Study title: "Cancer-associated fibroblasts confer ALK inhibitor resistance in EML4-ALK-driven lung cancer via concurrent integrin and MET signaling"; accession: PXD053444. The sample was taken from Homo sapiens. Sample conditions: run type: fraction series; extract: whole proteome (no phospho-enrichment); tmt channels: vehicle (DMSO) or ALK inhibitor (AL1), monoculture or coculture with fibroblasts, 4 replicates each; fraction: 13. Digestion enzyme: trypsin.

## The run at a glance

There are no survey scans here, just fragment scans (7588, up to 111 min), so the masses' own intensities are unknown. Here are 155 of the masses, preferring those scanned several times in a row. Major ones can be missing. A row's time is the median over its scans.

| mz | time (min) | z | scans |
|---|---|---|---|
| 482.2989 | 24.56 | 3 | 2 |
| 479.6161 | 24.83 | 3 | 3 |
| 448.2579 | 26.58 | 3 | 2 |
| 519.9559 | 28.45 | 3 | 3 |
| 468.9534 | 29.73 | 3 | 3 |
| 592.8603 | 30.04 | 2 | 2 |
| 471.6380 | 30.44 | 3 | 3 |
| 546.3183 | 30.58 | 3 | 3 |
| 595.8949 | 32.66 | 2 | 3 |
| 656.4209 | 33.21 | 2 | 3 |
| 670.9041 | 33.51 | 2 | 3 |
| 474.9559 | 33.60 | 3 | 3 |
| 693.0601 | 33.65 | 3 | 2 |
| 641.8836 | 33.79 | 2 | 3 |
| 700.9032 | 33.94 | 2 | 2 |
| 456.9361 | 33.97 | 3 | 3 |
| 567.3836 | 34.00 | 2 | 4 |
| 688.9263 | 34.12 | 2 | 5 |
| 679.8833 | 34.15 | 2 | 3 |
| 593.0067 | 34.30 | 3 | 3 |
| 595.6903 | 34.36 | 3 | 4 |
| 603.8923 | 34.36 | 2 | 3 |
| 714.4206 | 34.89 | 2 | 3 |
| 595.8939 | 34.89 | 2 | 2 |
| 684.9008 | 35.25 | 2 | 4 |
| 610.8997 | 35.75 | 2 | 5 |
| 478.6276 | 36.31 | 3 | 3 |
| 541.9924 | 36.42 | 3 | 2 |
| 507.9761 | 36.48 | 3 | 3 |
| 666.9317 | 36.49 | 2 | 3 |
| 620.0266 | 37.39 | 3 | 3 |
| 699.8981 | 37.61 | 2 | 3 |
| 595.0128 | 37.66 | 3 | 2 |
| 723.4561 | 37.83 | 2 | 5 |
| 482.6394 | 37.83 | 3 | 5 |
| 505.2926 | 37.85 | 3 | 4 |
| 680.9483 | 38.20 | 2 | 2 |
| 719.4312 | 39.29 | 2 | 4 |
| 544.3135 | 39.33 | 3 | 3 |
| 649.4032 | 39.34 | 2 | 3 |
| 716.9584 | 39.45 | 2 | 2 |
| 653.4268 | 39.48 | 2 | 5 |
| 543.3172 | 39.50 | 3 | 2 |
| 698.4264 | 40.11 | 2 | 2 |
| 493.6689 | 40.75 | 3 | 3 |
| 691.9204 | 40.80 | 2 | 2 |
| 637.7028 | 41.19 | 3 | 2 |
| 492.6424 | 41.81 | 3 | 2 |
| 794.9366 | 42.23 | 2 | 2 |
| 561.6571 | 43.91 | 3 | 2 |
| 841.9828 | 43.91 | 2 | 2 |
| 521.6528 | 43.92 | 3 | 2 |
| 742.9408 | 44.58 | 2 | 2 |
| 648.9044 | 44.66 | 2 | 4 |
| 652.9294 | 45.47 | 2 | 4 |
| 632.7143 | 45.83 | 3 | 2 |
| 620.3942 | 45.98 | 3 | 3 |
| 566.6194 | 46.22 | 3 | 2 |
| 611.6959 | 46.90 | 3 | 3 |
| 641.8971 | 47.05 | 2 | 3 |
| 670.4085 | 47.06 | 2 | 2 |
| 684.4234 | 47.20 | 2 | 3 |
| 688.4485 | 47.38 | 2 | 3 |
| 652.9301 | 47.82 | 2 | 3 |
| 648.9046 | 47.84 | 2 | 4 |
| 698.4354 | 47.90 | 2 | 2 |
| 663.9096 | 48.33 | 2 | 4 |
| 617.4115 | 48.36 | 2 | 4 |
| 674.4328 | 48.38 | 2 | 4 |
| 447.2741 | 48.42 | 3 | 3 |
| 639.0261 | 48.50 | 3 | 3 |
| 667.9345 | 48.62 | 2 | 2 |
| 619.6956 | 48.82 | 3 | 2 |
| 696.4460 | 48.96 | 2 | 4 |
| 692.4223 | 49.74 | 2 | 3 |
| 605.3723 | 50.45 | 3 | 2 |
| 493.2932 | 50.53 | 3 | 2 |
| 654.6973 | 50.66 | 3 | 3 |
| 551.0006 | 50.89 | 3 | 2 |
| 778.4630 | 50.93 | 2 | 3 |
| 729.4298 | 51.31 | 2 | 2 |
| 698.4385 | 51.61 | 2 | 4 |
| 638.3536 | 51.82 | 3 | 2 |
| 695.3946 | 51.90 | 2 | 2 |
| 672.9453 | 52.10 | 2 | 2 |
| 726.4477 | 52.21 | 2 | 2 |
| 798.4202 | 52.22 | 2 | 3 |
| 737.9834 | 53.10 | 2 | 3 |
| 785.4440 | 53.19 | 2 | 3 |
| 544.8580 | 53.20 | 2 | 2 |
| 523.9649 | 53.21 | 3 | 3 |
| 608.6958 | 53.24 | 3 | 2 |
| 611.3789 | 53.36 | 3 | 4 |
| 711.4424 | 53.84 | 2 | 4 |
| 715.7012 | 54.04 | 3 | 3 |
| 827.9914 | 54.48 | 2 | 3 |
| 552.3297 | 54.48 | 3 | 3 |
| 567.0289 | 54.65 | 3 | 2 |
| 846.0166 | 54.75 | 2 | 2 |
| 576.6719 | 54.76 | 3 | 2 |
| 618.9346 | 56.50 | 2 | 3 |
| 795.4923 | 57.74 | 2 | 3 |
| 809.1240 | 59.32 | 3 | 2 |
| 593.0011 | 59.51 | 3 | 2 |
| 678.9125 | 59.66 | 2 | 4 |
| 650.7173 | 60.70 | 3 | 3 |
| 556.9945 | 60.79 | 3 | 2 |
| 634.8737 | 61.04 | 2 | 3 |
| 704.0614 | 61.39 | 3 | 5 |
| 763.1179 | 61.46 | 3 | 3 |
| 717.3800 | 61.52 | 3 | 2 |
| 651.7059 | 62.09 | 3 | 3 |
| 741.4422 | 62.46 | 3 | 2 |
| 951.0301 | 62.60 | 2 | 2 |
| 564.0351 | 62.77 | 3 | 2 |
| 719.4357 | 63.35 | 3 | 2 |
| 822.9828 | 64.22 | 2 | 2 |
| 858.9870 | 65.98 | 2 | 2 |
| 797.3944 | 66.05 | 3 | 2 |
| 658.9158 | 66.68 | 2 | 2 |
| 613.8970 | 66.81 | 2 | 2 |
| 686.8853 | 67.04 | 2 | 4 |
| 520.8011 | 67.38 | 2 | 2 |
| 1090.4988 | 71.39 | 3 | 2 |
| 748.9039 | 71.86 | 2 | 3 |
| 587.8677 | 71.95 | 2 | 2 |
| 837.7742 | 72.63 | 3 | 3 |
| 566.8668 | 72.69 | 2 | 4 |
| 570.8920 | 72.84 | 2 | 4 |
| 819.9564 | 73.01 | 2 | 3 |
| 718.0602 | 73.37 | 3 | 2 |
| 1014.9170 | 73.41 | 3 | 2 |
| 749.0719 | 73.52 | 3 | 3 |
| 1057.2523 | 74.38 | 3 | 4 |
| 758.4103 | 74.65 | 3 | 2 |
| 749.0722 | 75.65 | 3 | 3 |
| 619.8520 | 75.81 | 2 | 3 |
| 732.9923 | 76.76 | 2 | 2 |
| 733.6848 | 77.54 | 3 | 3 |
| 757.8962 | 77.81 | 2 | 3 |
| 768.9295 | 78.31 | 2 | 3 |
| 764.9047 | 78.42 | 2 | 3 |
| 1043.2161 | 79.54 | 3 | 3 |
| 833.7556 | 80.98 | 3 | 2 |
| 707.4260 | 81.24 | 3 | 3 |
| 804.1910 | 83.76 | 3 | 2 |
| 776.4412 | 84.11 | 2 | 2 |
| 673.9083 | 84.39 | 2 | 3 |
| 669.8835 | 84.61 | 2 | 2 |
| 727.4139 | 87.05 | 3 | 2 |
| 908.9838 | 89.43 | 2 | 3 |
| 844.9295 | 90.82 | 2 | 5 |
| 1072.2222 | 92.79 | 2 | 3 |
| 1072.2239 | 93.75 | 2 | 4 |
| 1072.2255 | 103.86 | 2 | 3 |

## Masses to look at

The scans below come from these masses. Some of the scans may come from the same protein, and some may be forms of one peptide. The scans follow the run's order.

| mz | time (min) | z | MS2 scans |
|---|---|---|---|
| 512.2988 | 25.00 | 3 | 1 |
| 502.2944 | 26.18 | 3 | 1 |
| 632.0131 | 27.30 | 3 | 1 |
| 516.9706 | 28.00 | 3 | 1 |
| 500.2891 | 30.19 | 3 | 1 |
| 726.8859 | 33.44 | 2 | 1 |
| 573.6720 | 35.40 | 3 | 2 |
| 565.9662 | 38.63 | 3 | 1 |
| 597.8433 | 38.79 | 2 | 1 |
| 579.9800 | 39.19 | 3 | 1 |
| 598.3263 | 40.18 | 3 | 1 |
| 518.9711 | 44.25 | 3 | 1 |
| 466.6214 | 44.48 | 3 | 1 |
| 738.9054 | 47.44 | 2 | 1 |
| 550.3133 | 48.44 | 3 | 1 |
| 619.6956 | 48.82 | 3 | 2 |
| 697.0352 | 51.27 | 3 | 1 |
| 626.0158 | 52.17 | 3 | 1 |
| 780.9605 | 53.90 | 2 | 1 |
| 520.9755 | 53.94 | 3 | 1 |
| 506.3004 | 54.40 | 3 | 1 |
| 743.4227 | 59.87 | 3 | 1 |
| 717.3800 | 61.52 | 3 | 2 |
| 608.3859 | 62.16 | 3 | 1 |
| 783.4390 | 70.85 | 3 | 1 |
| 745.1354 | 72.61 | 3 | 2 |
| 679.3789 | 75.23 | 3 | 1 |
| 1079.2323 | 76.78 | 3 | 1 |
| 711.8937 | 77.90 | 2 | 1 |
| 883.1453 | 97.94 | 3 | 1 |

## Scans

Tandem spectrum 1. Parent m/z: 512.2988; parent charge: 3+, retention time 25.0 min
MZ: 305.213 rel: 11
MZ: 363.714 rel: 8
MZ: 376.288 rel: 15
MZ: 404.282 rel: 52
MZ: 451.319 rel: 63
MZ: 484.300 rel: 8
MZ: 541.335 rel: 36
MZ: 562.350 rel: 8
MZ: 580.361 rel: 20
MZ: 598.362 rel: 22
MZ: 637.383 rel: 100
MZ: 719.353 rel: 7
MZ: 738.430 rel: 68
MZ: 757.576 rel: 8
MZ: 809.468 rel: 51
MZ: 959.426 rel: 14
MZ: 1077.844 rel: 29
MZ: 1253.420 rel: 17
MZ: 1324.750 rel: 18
Peak assignments: 451.319 (y1+) | 580.361 (y2+) | 637.383 (y3+) | 738.430 (y4+) | 809.468 (y5+) | 404.282 (b1+) | 541.335 (b2+) | 598.362 (b3+) | 363.714 (b4++) | 562.350 (y2-H2O+) | 376.288 (a1+) | 305.213 (cleaved tag)
What it could be:
1. (tmtpro)-VHGQATGEK(tmtpro) [confident, 99%]
Protein: Leucine--tRNA ligase, mitochondrial (LARS2, Q15031)

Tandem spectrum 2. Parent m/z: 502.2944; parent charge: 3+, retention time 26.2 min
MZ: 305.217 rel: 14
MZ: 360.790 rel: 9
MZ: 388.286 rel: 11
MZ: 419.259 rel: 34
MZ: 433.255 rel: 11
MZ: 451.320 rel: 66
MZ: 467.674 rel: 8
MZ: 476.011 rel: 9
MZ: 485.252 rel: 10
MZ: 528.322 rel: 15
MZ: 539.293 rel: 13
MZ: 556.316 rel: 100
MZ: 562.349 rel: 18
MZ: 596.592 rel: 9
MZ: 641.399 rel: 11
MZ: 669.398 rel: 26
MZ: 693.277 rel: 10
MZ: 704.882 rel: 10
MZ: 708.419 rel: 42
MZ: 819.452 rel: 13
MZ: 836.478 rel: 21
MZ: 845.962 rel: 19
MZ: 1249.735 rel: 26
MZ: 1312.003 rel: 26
Peak assignments: 451.320 (y1+) | 708.419 (y3+) | 836.478 (y4+) | 419.259 (b1+) | 556.316 (b2+) | 669.398 (b3+) | 562.349 (y2-NH3+) | 819.452 (y4-NH3+) | 539.293 (b2-NH3+) | 528.322 (a2+) | 641.399 (a3+)
What it could be:
1. (tmtpro)-NHLQEQK(tmtpro) [confident, 98%]
Protein: Constitutive coactivator of PPAR-gamma-like protein 2 (FAM120C, Q9NX05)

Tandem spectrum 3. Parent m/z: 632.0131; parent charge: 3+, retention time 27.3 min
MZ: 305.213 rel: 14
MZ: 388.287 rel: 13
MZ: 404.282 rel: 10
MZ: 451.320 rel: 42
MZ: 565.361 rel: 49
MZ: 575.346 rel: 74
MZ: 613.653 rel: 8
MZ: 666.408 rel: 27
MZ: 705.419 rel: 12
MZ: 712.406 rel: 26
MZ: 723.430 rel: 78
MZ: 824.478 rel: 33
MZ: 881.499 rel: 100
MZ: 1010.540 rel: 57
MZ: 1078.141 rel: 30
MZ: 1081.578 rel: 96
Peak assignments: 451.320 (y1+) | 565.361 (y2+) | 666.408 (y3+) | 723.430 (y4+) | 824.478 (y5+) | 881.499 (y6+) | 1010.540 (y7+) | 1081.578 (y8+) | 404.282 (b1+) | 575.346 (b3+) | 712.406 (b4+) | 705.419 (y4-H2O+) | 305.213 (cleaved tag)
What it could be:
1. (tmtpro)-VGNHTAEGTGTNK(tmtpro) [confident, 99%]
Protein: Double-stranded RNA-binding protein Staufen homolog 1 (STAU1, O95793)

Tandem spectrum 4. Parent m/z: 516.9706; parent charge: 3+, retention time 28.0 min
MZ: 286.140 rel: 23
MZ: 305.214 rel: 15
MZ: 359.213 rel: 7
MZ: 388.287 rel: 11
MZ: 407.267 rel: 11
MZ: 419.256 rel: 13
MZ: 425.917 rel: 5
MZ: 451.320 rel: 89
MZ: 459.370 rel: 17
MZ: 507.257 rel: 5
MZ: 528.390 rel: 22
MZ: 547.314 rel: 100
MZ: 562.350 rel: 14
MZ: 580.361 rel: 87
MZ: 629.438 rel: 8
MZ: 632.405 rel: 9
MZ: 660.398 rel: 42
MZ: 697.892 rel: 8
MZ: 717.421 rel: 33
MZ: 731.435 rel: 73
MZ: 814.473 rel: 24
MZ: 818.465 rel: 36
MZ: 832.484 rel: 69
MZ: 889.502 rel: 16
Peak assignments: 451.320 (y1+) | 580.361 (y2+) | 717.421 (y3+) | 359.213 (y3++) | 818.465 (y4+) | 889.502 (y5+) | 419.256 (b1+) | 547.314 (b2+) | 660.398 (b3+) | 731.435 (b4+) | 832.484 (b5+) | 562.350 (y2-H2O+) | 814.473 (b5-H2O+) | 632.405 (a3+) | 305.214 (cleaved tag)
What it could be:
1. (tmtpro)-NQIATHEK(tmtpro) [confident, 99%]
Protein: Transport and Golgi organization protein 1 homolog (MIA3, Q5JRA6)

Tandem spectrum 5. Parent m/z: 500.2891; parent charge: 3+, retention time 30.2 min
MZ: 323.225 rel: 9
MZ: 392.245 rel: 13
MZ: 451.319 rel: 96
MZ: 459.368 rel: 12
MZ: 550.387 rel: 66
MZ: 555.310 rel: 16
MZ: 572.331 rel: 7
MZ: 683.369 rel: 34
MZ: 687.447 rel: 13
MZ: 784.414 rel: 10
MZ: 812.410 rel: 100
Peak assignments: 451.319 (y1+) | 550.387 (y2+) | 687.447 (y3+) | 392.245 (b1+) | 555.310 (b2+) | 683.369 (b3+) | 812.410 (b4+) | 784.414 (a4+)
What it could be:
1. (tmtpro)-SYQEHVK(tmtpro) [confident, 99%]
Protein: Guanylate-binding protein 2 (GBP2, P32456) (or a close relative)

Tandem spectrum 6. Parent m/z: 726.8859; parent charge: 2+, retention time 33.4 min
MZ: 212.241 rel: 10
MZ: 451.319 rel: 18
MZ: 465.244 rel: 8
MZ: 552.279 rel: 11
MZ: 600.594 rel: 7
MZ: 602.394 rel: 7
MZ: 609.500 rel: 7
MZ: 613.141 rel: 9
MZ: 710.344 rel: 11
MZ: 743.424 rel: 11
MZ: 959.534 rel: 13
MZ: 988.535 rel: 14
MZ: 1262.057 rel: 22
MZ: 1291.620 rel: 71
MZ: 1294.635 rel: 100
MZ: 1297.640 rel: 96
Peak assignments: 451.319 (y1+) | 743.424 (y3+) | 465.244 (b1+) | 552.279 (b2+) | 710.344 (b4+)
What it could be:
1. (tmtpro)-C(cam)STGYEK(tmtpro) [fairly confident, 95%]
Protein: Nuclear pore complex protein Nup153 (NUP153, P49790)

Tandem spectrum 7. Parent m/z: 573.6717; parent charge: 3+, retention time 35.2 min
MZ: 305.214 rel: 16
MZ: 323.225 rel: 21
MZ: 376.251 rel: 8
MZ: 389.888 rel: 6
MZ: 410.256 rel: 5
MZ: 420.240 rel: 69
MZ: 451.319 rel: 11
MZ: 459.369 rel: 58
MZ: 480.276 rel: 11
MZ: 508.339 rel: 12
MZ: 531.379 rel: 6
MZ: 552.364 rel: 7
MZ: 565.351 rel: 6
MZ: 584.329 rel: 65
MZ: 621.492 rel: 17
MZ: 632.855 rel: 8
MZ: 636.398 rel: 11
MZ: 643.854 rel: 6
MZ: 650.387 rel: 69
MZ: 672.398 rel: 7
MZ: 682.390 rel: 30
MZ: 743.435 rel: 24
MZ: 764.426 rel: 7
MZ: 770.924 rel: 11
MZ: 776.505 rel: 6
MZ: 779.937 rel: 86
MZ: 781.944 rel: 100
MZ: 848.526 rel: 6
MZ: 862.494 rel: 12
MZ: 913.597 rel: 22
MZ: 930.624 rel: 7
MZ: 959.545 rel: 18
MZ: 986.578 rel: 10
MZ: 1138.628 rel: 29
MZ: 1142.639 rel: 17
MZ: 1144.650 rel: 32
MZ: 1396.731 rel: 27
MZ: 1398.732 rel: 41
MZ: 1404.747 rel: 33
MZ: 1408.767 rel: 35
Peak assignments: 451.319 (y1+) | 508.339 (y2+) | 636.398 (y3+) | 862.494 (y5+) | 959.545 (y6+) | 480.276 (y6++) | 650.387 (y9++) | 420.240 (b1+) | 672.398 (b3-NH3+) | 743.435 (b4-NH3+) | 305.214 (cleaved tag)
What it could be:
1. (tmtpro)-DLRAPPEQGK(tmtpro) [confident, 99%]
Protein: Sterol O-acyltransferase 1 (SOAT1, P35610)

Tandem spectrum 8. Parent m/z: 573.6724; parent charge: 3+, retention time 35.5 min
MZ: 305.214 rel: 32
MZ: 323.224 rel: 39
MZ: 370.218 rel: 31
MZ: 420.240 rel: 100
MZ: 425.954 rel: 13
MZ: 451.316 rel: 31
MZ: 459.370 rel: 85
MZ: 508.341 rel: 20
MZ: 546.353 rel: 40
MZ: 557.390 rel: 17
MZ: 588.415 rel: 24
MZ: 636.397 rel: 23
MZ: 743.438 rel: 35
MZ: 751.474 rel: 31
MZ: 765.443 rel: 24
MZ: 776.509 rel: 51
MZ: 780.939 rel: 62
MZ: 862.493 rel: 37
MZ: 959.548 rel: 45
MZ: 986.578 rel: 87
Same precursor as scan 7 and at about the same time. Shared peaks include that scan's b1+, y1+, y2+, y3+, y5+ and y6+.
Peak assignments: 451.316 (y1+) | 508.341 (y2+) | 636.397 (y3+) | 765.443 (y4+) | 862.493 (y5+) | 959.548 (y6+) | 420.240 (b1+) | 743.438 (b4-NH3+) | 305.214 (cleaved tag)
What it could be:
1. (tmtpro)-DLRAPPEQGK(tmtpro) [confident, 99%]
Protein: Sterol O-acyltransferase 1 (SOAT1, P35610)

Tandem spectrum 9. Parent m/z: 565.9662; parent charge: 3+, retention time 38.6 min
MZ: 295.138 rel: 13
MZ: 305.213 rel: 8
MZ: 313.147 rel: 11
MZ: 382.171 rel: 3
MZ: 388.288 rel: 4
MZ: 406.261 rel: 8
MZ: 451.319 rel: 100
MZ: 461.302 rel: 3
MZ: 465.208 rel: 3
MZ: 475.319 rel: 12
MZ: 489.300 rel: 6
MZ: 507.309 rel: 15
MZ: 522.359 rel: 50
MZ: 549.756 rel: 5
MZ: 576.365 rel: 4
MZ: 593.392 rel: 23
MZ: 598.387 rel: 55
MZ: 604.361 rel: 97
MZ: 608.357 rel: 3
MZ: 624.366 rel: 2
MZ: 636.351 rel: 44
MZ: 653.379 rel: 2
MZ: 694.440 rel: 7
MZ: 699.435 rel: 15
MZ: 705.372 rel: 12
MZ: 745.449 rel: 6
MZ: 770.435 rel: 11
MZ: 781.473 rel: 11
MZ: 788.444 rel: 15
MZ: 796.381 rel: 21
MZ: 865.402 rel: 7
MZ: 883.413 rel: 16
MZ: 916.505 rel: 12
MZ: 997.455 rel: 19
Peak assignments: 451.319 (y1+) | 598.387 (y2+) | 699.435 (y3+) | 406.261 (b1+) | 507.309 (b2+) | 636.351 (b3+) | 796.381 (b4+) | 883.413 (b5+) | 997.455 (b6+) | 489.300 (b2-H2O+) | 865.402 (b5-H2O+) | 608.357 (a3+) | 305.213 (cleaved tag)
What it could be:
1. (tmtpro)-TTEC(cam)SNTFK(tmtpro) [confident, 99%]
Protein: WD40 repeat-containing protein SMU1 (SMU1, Q2TAY7)

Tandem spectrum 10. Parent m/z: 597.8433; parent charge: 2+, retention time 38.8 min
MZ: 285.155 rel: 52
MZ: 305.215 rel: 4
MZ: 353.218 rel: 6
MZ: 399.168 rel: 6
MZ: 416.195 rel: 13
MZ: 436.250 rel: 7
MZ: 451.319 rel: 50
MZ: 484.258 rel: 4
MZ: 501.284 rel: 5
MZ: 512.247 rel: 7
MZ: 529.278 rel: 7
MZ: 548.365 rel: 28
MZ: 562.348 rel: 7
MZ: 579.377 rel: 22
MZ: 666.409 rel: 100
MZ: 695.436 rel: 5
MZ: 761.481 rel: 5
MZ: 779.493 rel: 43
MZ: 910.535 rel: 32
Peak assignments: 451.319 (y1+) | 579.377 (y2+) | 666.409 (y3+) | 779.493 (y4+) | 910.535 (y5+) | 285.155 (b3+) | 416.195 (b4+) | 529.278 (b5+) | 562.348 (y2-NH3+) | 761.481 (y4-H2O+) | 399.168 (b4-NH3+) | 512.247 (b5-NH3+) | 501.284 (a5+) | 305.215 (cleaved tag)
What it could be:
1. GNIMLSQK(tmtpro) [confident, 99%]
Protein: Peroxisomal multifunctional enzyme type 2 (HSD17B4, P51659)

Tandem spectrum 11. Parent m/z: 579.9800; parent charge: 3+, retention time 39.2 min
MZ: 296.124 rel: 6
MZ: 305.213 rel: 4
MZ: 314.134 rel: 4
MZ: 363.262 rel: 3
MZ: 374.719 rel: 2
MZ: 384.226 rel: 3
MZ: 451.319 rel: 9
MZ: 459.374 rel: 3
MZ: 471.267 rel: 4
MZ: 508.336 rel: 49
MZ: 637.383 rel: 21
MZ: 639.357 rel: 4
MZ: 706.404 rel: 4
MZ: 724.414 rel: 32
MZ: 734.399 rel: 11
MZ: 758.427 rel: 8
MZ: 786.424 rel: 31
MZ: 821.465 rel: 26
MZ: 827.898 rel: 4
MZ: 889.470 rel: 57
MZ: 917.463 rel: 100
Peak assignments: 451.319 (y1+) | 508.336 (y2+) | 637.383 (y3+) | 724.414 (y4+) | 821.465 (y5+) | 471.267 (b4+) | 639.357 (b6+) | 786.424 (b7+) | 917.463 (b8+) | 706.404 (y4-H2O+) | 758.427 (a7+) | 889.470 (a8+) | 296.124 (PSE-H2O internal) | 314.134 (PSE internal) | 305.213 (cleaved tag)
What it could be:
1. LSNRPAFMPSEGK(tmtpro) [leaning, 75%]
2. ISNRPAFMPSEGK(tmtpro) [doubtful, 25%]
Protein: Alpha-actinin-4 (ACTN4, O43707) (or a close relative)

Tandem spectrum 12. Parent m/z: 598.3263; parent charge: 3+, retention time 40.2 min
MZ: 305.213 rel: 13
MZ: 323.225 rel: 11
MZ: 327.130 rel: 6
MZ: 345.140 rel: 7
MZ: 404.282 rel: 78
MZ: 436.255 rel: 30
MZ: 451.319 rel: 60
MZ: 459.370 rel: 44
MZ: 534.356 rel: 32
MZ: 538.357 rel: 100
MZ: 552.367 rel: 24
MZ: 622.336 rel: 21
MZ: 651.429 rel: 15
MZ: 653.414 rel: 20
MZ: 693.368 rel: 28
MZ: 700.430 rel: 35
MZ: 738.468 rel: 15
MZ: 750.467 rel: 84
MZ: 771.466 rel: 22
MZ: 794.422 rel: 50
Peak assignments: 451.319 (y1+) | 538.357 (y2+) | 651.429 (y3+) | 738.468 (y4+) | 622.336 (b3+) | 693.368 (b4+) | 794.422 (b5+) | 305.213 (cleaved tag)
What it could be:
1. (tmtpro)-TTDATC(cam)TSLSK(tmtpro) [confident, 98%]
Protein: F-box/LRR-repeat protein 20 (FBXL20, Q96IG2)

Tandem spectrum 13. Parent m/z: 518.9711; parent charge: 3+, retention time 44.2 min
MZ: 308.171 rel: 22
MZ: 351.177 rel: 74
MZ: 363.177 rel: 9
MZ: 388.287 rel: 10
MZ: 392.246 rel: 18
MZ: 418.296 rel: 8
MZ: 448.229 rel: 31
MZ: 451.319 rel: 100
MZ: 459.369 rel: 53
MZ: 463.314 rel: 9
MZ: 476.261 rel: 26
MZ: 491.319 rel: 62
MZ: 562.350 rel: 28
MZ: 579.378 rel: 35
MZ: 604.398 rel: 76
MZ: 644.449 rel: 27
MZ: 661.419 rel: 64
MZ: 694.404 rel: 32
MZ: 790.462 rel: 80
Peak assignments: 451.319 (y1+) | 579.378 (y2+) | 694.404 (y3+) | 476.261 (y6++) | 392.246 (b1+) | 491.319 (b2+) | 604.398 (b3+) | 661.419 (b4+) | 790.462 (b5+) | 562.350 (y2-NH3+) | 463.314 (a2+)
What it could be:
1. (tmtpro)-SVLGEADQK(tmtpro) [confident, 99%]
Protein: Alanine--tRNA ligase, cytoplasmic (AARS1, P49588)

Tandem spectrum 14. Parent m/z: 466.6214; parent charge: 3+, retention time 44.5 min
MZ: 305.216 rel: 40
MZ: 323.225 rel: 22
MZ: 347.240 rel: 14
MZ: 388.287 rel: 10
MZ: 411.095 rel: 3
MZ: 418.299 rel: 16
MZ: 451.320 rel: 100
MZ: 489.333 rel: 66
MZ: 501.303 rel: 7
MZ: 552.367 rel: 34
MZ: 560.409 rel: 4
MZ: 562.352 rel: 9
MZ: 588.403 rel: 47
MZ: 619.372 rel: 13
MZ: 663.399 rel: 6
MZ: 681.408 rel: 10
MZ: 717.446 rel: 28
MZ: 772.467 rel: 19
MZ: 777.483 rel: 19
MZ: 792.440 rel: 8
Peak assignments: 451.320 (y1+) | 552.367 (y2+) | 681.408 (y3+) | 418.299 (b1+) | 489.333 (b2+) | 588.403 (b3+) | 717.446 (b4+) | 663.399 (y3-H2O+) | 792.440 (y4-H2O+) | 560.409 (a3+) | 305.216 (cleaved tag)
What it could be:
1. (tmtpro)-LAVEETK(tmtpro) [confident, 99%]
Protein: N-alpha-acetyltransferase 15, NatA auxiliary subunit (NAA15, Q9BXJ9)

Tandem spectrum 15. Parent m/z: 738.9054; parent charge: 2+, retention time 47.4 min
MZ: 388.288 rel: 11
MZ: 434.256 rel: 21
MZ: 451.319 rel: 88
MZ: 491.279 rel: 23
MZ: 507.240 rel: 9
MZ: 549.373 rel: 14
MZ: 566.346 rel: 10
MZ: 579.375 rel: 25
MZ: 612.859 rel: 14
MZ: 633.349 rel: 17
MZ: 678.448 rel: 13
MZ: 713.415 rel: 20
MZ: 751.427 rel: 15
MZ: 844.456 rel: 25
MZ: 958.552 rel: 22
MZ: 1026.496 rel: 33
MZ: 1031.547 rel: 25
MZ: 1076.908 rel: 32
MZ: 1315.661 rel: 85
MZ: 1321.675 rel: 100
Peak assignments: 451.319 (y1+) | 566.346 (y2+) | 713.415 (y3+) | 844.456 (y4+) | 434.256 (b1+) | 633.349 (b3+) | 1026.496 (b6+)
What it could be:
1. (tmtpro)-EQAMFDK(tmtpro) [confident, 99%]
Protein: Synemin (SYNM, O15061)

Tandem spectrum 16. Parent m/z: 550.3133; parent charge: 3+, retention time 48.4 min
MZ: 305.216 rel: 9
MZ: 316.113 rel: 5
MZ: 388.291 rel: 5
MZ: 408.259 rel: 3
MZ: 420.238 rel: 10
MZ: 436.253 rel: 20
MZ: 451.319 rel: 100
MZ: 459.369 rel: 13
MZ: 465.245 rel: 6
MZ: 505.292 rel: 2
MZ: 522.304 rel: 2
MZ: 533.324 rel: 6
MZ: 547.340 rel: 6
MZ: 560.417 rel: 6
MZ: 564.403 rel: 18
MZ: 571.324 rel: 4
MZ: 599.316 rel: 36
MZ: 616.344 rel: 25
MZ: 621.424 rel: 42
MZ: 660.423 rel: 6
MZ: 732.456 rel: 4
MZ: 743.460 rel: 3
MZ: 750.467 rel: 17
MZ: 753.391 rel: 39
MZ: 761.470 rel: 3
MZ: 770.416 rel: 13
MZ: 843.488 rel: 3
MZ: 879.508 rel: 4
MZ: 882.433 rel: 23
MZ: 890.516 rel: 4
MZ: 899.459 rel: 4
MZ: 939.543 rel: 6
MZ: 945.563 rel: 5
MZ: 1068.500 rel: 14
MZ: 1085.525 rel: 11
Peak assignments: 451.319 (y1+) | 564.403 (y2+) | 621.424 (y3+) | 750.467 (y4+) | 465.245 (b1+) | 899.459 (b5+) | 1085.525 (b7+) | 732.456 (y4-H2O+) | 305.216 (cleaved tag)
What it could be:
1. (tmtpro)-C(cam)YLASEGLK(tmtpro) [confident, 99%]
Protein: C-type lectin domain family 3 member A (CLEC3A, O75596)

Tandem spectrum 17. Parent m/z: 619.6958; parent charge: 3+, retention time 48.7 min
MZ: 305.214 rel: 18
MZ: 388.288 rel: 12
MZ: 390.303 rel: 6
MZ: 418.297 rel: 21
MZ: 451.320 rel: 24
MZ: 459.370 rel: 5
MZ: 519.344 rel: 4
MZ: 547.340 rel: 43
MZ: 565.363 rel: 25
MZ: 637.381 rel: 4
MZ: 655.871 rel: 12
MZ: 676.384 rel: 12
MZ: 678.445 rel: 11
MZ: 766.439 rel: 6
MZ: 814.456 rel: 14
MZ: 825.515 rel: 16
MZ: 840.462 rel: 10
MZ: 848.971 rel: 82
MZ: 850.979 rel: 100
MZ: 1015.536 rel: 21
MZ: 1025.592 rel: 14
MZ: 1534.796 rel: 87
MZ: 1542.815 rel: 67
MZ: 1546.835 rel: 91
Peak assignments: 451.320 (y1+) | 565.363 (y2+) | 678.445 (y3+) | 825.515 (y4+) | 1025.592 (y6+) | 655.871 (y8++) | 418.297 (b1+) | 547.340 (b2+) | 676.384 (b3+) | 1015.536 (b6-NH3+) | 390.303 (a1+) | 519.344 (a2+) | 305.214 (cleaved tag)
What it could be:
1. (tmtpro)-IEERAEFLNK(tmtpro) [confident, 99%]
Protein: Caldesmon (CALD1, Q05682)

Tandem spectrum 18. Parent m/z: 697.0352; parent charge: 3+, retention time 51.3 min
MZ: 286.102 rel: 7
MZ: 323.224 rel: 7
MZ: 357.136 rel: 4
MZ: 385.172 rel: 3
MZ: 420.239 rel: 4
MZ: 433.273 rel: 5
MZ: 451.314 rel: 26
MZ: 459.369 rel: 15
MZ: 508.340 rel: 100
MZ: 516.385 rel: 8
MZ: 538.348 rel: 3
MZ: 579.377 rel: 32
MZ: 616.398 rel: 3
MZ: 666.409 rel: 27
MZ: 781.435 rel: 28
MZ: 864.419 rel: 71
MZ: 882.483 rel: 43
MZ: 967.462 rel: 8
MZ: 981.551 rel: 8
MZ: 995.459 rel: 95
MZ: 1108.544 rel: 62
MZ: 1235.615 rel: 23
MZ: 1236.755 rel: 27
Peak assignments: 451.314 (y1+) | 508.340 (y2+) | 579.377 (y3+) | 666.409 (y4+) | 781.435 (y5+) | 882.483 (y6+) | 981.551 (y7+) | 433.273 (b1+) | 864.419 (b5+) | 995.459 (b6+) | 1108.544 (b7+) | 967.462 (a6+)
What it could be:
1. (tmtpro)-QMENGMLVTDSAGK(tmtpro) [confident, 99%]
Protein: Multidrug resistance-associated protein 1 (ABCC1, P33527)

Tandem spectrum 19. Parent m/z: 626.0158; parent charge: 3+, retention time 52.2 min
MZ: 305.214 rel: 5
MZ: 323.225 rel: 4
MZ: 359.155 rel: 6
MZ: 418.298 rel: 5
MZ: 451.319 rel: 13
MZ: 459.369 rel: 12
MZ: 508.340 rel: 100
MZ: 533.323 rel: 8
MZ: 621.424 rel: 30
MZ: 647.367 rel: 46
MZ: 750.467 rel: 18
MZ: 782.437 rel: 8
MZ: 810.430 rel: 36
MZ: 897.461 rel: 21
Peak assignments: 451.319 (y1+) | 508.340 (y2+) | 621.424 (y3+) | 750.467 (y4+) | 418.298 (b1+) | 533.323 (b2+) | 647.367 (b3+) | 810.430 (b4+) | 897.461 (b5+) | 782.437 (a4+) | 359.155 (TQE internal) | 305.214 (cleaved tag)
What it could be:
1. (tmtpro)-LDNYSTQELGK(tmtpro) [confident, 99%]
Protein: 5'-nucleotidase (NT5E, P21589)

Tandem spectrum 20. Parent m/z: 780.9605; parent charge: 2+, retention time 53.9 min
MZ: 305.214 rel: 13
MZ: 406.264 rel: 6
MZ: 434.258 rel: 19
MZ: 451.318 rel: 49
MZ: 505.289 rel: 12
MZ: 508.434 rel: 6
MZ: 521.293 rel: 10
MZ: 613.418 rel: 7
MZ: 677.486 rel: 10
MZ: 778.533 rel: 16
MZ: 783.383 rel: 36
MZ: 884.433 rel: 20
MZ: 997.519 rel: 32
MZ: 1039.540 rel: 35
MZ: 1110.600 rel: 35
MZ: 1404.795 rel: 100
Peak assignments: 451.318 (y1+) | 677.486 (y3+) | 778.533 (y4+) | 434.258 (b1+) | 505.289 (b2+) | 783.383 (b4+) | 884.433 (b5+) | 997.519 (b6+) | 1110.600 (b7+) | 406.264 (a1+) | 305.214 (cleaved tag)
What it could be:
1. (tmtpro)-EAYDTLIK(tmtpro) [confident, 99%]
Protein: Tumor necrosis factor receptor superfamily member 6 (FAS, P25445)

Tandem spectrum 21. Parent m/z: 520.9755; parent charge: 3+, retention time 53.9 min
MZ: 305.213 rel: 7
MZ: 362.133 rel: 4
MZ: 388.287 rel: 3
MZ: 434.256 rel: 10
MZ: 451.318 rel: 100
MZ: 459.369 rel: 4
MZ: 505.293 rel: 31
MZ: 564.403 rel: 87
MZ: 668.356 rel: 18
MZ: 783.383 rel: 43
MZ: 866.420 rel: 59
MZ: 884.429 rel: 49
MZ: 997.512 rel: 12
Same neutral mass as scan 20, at another charge and at about the same time. The peaks in common include scan 20's b1+, b2+, b4+, b5+, b6+ and y1+.
Peak assignments: 451.318 (y1+) | 564.403 (y2+) | 434.256 (b1+) | 505.293 (b2+) | 668.356 (b3+) | 783.383 (b4+) | 884.429 (b5+) | 997.512 (b6+) | 866.420 (b5-H2O+) | 305.213 (cleaved tag)
What it could be:
1. (tmtpro)-EAYDTLIK(tmtpro) [confident, 99%]
Protein: Tumor necrosis factor receptor superfamily member 6 (FAS, P25445)

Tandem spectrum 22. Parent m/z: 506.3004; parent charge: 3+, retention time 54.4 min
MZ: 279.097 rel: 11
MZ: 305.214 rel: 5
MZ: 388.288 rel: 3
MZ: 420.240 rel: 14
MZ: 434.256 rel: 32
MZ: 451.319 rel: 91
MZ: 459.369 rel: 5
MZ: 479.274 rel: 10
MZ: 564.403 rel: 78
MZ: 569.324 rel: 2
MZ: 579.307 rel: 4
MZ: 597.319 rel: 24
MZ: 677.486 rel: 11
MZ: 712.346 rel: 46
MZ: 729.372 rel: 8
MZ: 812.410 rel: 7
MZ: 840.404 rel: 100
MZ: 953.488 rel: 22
Peak assignments: 451.319 (y1+) | 564.403 (y2+) | 677.486 (y3+) | 434.256 (b1+) | 597.319 (b2+) | 712.346 (b3+) | 840.404 (b4+) | 953.488 (b5+) | 579.307 (b2-H2O+) | 569.324 (a2+) | 812.410 (a4+) | 279.097 (YD internal) | 305.214 (cleaved tag)
What it could be:
1. (tmtpro)-EYDQLLK(tmtpro) [confident, 99%]
Protein: B-cell receptor-associated protein 29 (BCAP29, Q9UHQ4)

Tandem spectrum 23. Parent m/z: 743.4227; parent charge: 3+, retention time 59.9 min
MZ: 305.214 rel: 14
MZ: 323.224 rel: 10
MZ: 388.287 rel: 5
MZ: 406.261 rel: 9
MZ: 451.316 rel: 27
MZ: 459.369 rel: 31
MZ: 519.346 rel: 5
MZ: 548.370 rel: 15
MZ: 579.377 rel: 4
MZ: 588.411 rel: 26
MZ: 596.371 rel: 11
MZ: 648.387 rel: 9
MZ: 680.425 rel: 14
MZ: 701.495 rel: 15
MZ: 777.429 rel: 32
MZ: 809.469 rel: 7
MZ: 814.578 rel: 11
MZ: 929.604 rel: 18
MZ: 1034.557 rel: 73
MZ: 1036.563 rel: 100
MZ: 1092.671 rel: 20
Peak assignments: 451.316 (y1+) | 579.377 (y2+) | 680.425 (y3+) | 809.469 (y4+) | 596.371 (y7++) | 406.261 (b1+) | 519.346 (b2+) | 648.387 (b3+) | 777.429 (b4+) | 305.214 (cleaved tag)
What it could be:
1. (tmtpro)-TLEEMELRIETQK(tmtpro) [confident, 99%]
Protein: ELKS/Rab6-interacting/CAST family member 1 (ERC1, Q8IUD2) (or a close relative)

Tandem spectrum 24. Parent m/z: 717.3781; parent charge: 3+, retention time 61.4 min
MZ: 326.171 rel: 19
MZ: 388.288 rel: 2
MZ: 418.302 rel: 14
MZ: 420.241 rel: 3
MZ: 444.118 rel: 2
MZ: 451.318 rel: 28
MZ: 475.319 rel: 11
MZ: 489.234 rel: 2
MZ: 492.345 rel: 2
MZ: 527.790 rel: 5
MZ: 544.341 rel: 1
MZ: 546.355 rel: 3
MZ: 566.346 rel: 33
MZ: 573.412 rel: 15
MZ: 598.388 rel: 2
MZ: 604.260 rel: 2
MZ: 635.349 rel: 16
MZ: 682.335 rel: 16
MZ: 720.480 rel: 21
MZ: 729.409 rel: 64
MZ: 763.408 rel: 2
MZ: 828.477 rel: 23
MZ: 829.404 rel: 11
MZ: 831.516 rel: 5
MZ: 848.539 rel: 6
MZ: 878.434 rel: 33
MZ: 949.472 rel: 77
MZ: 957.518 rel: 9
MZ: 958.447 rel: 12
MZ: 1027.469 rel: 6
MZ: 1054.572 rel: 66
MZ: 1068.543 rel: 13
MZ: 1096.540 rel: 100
Peak assignments: 451.318 (y1+) | 566.346 (y2+) | 729.409 (y3+) | 828.477 (y4+) | 957.518 (y5+) | 1054.572 (y6+) | 527.790 (y6++) | 418.302 (b1+) | 475.319 (b2+) | 635.349 (b3+) | 763.408 (b4+) | 878.434 (b5+) | 949.472 (b6+) | 1096.540 (b7+) | 1068.543 (a7+) | 326.171 (PEV internal) | 489.234 (PEVY internal) | 604.260 (PEVYD internal)
What it could be:
1. (tmtpro)-LGC(cam)QDAFPEVYDK(tmtpro) [fairly confident, 90%]
Protein: Delta(24)-sterol reductase (DHCR24, Q15392)

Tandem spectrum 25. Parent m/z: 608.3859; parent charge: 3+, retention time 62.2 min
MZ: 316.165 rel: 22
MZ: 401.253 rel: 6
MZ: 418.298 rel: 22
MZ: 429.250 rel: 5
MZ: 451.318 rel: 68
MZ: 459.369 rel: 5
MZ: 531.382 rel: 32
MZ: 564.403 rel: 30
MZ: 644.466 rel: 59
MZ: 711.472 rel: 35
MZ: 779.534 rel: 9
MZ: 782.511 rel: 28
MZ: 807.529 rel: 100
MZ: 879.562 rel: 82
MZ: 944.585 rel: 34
Peak assignments: 451.318 (y1+) | 564.403 (y2+) | 711.472 (y3+) | 782.511 (y4+) | 879.562 (y5+) | 418.298 (b1+) | 531.382 (b2+) | 644.466 (b3+) | 807.529 (b4+) | 944.585 (b5+) | 779.534 (a4+) | 316.165 (PAF internal) | 429.250 (PAFI internal)
What it could be:
1. (tmtpro)-ILIYHPAFIK(tmtpro) [confident, 99%]
Protein: CMP-N-acetylneuraminate-beta-galactosamide-alpha-2,3-sialyltransferase 1 (ST3GAL1, Q11201)

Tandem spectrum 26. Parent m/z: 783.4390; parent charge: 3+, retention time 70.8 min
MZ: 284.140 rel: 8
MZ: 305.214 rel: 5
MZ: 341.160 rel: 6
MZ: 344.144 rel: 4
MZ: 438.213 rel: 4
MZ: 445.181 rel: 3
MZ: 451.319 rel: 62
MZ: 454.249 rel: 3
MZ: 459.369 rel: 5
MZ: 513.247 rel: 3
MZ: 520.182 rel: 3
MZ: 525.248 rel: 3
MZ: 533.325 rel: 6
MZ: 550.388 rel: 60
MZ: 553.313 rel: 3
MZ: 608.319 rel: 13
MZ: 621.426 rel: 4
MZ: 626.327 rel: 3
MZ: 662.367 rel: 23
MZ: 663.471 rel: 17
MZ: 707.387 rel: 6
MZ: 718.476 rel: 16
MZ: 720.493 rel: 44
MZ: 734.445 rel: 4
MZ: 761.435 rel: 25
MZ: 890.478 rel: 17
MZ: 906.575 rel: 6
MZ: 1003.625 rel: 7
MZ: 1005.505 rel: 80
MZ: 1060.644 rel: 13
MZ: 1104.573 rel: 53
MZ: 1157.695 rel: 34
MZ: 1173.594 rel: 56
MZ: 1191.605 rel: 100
Peak assignments: 451.319 (y1+) | 550.388 (y2+) | 663.471 (y3+) | 720.493 (y4+) | 906.575 (y5+) | 1003.625 (y6+) | 1060.644 (y7+) | 1157.695 (y8+) | 533.325 (b2+) | 662.367 (b3+) | 761.435 (b4+) | 890.478 (b5+) | 1005.505 (b6+) | 1104.573 (b7+) | 1191.605 (b8+) | 1173.594 (b8-H2O+) | 284.140 (PW internal) | 341.160 (GPW internal) | 344.144 (VED internal) | 438.213 (PGPW internal) | 553.313 (PWGLV internal) | 608.319 (PGPWGL internal) | 305.214 (cleaved tag)
What it could be:
1. (tmtpro)-VEEVEDVSPGPWGLVK(tmtpro) [confident, 99%]
Protein: Synemin (SYNM, O15061)

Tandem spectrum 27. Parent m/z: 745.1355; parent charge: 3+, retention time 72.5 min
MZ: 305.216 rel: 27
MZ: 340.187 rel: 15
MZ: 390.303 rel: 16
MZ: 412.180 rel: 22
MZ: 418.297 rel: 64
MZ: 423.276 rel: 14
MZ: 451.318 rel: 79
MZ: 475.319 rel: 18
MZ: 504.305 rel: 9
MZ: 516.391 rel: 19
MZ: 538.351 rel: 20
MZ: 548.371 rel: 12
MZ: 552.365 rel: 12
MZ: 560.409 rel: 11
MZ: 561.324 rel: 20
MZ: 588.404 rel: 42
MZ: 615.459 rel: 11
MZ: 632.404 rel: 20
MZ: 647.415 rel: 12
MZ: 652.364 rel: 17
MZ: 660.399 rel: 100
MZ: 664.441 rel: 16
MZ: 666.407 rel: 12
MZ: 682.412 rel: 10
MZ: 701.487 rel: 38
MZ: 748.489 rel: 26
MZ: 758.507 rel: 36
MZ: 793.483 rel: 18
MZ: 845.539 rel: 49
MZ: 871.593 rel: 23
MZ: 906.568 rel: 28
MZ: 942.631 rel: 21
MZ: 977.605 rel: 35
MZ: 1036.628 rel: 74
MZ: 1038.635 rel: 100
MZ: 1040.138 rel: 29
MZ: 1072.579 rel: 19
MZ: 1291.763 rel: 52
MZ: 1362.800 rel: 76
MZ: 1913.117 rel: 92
Peak assignments: 451.318 (y1+) | 664.441 (y3+) | 793.483 (y4+) | 906.568 (y5+) | 977.605 (y6+) | 1291.763 (y9+) | 1362.800 (y10+) | 418.297 (b1+) | 475.319 (b2+) | 588.404 (b3+) | 701.487 (b4+) | 758.507 (b5+) | 871.593 (b6+) | 942.631 (b7+) | 647.415 (y3-NH3+) | 390.303 (a1+) | 560.409 (a3+) | 305.216 (cleaved tag)
What it could be:
1. (tmtpro)-LGLLGLANSLAIEGRK(tmtpro) [confident, 99%]
Protein: Peroxisomal multifunctional enzyme type 2 (HSD17B4, P51659)

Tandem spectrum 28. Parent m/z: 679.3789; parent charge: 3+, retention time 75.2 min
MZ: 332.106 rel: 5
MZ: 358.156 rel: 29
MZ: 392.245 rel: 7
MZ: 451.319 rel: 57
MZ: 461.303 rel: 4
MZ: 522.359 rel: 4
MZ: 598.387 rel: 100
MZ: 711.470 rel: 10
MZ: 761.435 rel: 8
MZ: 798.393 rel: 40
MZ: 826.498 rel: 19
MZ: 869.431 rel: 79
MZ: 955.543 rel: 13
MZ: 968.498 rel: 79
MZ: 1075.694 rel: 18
Peak assignments: 451.319 (y1+) | 598.387 (y2+) | 711.470 (y3+) | 826.498 (y4+) | 955.543 (y5+) | 392.245 (b1+) | 798.393 (b4+) | 869.431 (b5+) | 968.498 (b6+)
What it could be:
1. (tmtpro)-SYQDAVLEDIFK(tmtpro) [confident, 99%]
Protein: Peptidyl-prolyl cis-trans isomerase FKBP7 (FKBP7, Q9Y680)

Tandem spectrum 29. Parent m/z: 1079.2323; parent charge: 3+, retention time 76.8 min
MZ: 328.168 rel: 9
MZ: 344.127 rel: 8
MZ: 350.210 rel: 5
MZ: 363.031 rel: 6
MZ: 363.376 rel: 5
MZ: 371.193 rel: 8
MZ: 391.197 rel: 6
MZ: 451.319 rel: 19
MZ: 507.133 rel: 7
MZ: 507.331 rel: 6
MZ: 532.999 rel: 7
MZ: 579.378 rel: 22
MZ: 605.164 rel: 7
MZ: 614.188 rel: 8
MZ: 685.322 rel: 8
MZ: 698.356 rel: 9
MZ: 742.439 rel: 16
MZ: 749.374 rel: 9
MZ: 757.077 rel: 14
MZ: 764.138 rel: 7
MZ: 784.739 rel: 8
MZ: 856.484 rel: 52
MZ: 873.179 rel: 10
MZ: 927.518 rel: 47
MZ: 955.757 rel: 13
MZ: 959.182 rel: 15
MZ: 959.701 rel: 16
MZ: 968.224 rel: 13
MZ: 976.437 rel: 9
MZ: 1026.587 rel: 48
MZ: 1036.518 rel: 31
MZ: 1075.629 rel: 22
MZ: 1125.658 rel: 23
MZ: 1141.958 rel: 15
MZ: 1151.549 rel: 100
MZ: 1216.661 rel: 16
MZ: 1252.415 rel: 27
Peak assignments: 451.319 (y1+) | 579.378 (y2+) | 742.439 (y3+) | 856.484 (y4+) | 927.518 (y5+) | 1026.587 (y6+) | 1125.658 (y7+) | 749.374 (b5+) | 1036.518 (b8+) | 1151.549 (b9+) | 328.168 (PMV internal) | 344.127 (DPM internal) | 371.193 (LEQ internal) | 391.197 (QYV internal) | 698.356 (PMVLEQ internal)
What it could be:
1. (tmtpro)-SGGDQTSVDPMVLEQYVVVANYQK(tmtpro) [fairly confident, 90%]
Protein: SH3 and PX domain-containing protein 2B (SH3PXD2B, A1X283)

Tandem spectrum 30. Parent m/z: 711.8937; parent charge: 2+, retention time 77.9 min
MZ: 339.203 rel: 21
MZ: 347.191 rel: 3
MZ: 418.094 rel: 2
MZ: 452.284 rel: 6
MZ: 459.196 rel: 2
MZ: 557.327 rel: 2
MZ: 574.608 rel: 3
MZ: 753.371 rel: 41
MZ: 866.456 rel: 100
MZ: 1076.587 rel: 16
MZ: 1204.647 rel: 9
Peak assignments: 347.191 (y3+) | 557.327 (y5+) | 452.284 (b1+) | 753.371 (b4+) | 866.456 (b5+) | 1076.587 (b7+) | 1204.647 (b8+) | 339.203 (PIQ internal)
What it could be:
1. (tmtpro)-FGEDLPIQLS [confident, 99%]
Protein: Exonuclease 3'-5' domain-containing protein 2 (EXD2, Q9NVH0)

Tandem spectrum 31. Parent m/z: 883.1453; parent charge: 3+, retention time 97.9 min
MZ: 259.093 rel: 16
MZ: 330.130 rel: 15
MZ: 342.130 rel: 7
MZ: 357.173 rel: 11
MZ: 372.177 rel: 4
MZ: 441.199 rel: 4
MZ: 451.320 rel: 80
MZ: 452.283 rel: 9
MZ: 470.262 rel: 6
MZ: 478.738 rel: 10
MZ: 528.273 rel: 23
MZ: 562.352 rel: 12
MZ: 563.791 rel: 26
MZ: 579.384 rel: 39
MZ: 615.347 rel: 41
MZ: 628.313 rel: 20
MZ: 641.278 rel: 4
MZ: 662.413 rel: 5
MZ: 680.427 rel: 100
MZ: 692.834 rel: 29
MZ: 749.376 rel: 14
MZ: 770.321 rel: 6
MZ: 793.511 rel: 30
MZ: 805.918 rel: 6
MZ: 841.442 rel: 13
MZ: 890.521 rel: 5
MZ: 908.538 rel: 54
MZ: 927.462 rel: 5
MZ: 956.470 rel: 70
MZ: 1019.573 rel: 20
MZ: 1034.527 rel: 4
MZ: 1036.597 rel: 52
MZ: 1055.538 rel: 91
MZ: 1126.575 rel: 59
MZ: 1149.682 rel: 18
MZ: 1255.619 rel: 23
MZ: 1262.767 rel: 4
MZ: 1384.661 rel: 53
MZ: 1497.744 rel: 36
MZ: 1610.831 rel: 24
Peak assignments: 451.320 (y1+) | 579.384 (y2+) | 680.427 (y3+) | 793.511 (y4+) | 908.538 (y5+) | 1036.597 (y6+) | 1149.682 (y7+) | 1262.767 (y8+) | 452.283 (b1+) | 615.347 (b2+) | 841.442 (b4+) | 956.470 (b5+) | 1055.538 (b6+) | 1126.575 (b7+) | 1255.619 (b8+) | 1384.661 (b9+) | 1497.744 (b10+) | 1610.831 (b11+) | 562.352 (y2-NH3+) | 662.413 (y3-H2O+) | 890.521 (y5-H2O+) | 1019.573 (y6-NH3+) | 259.093 (EE internal) | 330.130 (AEE internal) | 342.130 (PED internal) | 372.177 (EEL internal) | 441.199 (PEDV internal) | 470.262 (LIQD internal) | 641.278 (PEDVAE internal)
What it could be:
1. (tmtpro)-FYPEDVAEELIQDITQK(tmtpro) as its M+1 isotope [fairly confident, 90%]

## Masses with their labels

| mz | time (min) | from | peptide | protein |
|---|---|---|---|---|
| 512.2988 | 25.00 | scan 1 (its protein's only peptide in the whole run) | (tmtpro)-VHGQATGEK(tmtpro) | LARS2 (rests on one peptide) |
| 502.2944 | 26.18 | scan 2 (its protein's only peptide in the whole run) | (tmtpro)-NHLQEQK(tmtpro) | FAM120C (rests on one peptide) |
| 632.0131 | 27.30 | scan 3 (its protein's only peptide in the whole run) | (tmtpro)-VGNHTAEGTGTNK(tmtpro) | STAU1 (rests on one peptide) |
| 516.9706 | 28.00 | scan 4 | (tmtpro)-NQIATHEK(tmtpro) | MIA3 |
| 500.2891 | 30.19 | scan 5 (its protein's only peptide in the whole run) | (tmtpro)-SYQEHVK(tmtpro) | GBP2 (or a close relative) (rests on one peptide) |
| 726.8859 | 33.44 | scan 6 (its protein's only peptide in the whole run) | (tmtpro)-C(cam)STGYEK(tmtpro) | NUP153 (rests on one peptide) |
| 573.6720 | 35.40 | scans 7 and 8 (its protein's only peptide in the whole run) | (tmtpro)-DLRAPPEQGK(tmtpro) | SOAT1 (rests on one peptide) |
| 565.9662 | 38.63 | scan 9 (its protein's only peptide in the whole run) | (tmtpro)-TTEC(cam)SNTFK(tmtpro) | SMU1 (rests on one peptide) |
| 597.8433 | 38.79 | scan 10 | GNIMLSQK(tmtpro) | HSD17B4 |
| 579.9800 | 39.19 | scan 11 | LSNRPAFMPSEGK(tmtpro) (I or L uncertain) | ACTN4 (or a close relative) |
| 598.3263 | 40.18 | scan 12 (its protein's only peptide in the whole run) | (tmtpro)-TTDATC(cam)TSLSK(tmtpro) | FBXL20 (rests on one peptide) |
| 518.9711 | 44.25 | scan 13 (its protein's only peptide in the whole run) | (tmtpro)-SVLGEADQK(tmtpro) | AARS1 (rests on one peptide) |
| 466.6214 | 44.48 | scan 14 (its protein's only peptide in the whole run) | (tmtpro)-LAVEETK(tmtpro) | NAA15 (rests on one peptide) |
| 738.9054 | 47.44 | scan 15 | (tmtpro)-EQAMFDK(tmtpro) | SYNM |
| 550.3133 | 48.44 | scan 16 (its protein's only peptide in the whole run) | (tmtpro)-C(cam)YLASEGLK(tmtpro) | CLEC3A (rests on one peptide) |
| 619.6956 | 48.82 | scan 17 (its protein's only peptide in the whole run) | (tmtpro)-IEERAEFLNK(tmtpro) | CALD1 (rests on one peptide) |
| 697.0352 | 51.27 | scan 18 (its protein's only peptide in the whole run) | (tmtpro)-QMENGMLVTDSAGK(tmtpro) | ABCC1 (rests on one peptide) |
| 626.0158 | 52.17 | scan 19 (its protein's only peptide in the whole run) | (tmtpro)-LDNYSTQELGK(tmtpro) | NT5E (rests on one peptide) |
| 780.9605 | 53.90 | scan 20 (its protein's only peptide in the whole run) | (tmtpro)-EAYDTLIK(tmtpro) | FAS (rests on one peptide) |
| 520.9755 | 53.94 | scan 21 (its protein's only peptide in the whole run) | (tmtpro)-EAYDTLIK(tmtpro) | FAS (rests on one peptide) |
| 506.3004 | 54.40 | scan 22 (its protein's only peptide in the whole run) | (tmtpro)-EYDQLLK(tmtpro) | BCAP29 (rests on one peptide) |
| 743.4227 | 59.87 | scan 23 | (tmtpro)-TLEEMELRIETQK(tmtpro) | ERC1 (or a close relative) |
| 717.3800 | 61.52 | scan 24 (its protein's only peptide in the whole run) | (tmtpro)-LGC(cam)QDAFPEVYDK(tmtpro) | DHCR24 (rests on one peptide) |
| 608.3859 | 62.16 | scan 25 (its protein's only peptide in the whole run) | (tmtpro)-ILIYHPAFIK(tmtpro) | ST3GAL1 (rests on one peptide) |
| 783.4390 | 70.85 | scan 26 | (tmtpro)-VEEVEDVSPGPWGLVK(tmtpro) | SYNM |
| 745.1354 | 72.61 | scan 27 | (tmtpro)-LGLLGLANSLAIEGRK(tmtpro) | HSD17B4 |
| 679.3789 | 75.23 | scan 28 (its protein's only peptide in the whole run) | (tmtpro)-SYQDAVLEDIFK(tmtpro) | FKBP7 (rests on one peptide) |
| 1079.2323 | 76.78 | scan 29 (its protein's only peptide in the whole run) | (tmtpro)-SGGDQTSVDPMVLEQYVVVANYQK(tmtpro) | SH3PXD2B (rests on one peptide) |
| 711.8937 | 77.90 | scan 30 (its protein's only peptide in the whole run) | (tmtpro)-FGEDLPIQLS | EXD2 (rests on one peptide) |
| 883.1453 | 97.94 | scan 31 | (tmtpro)-FYPEDVAEELIQDITQK(tmtpro) as its M+1 isotope | - |

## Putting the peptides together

- Scans 10 and 27: 2 peptides of Peroxisomal multifunctional enzyme type 2 (HSD17B4, P51659). These scans cover residues 169-184 and 718-725 of its 736 residues.
- Scans 15 and 26: 2 peptides of Synemin (SYNM, O15061). These scans cover residues 770-785 and 1522-1528 of its 1565 residues.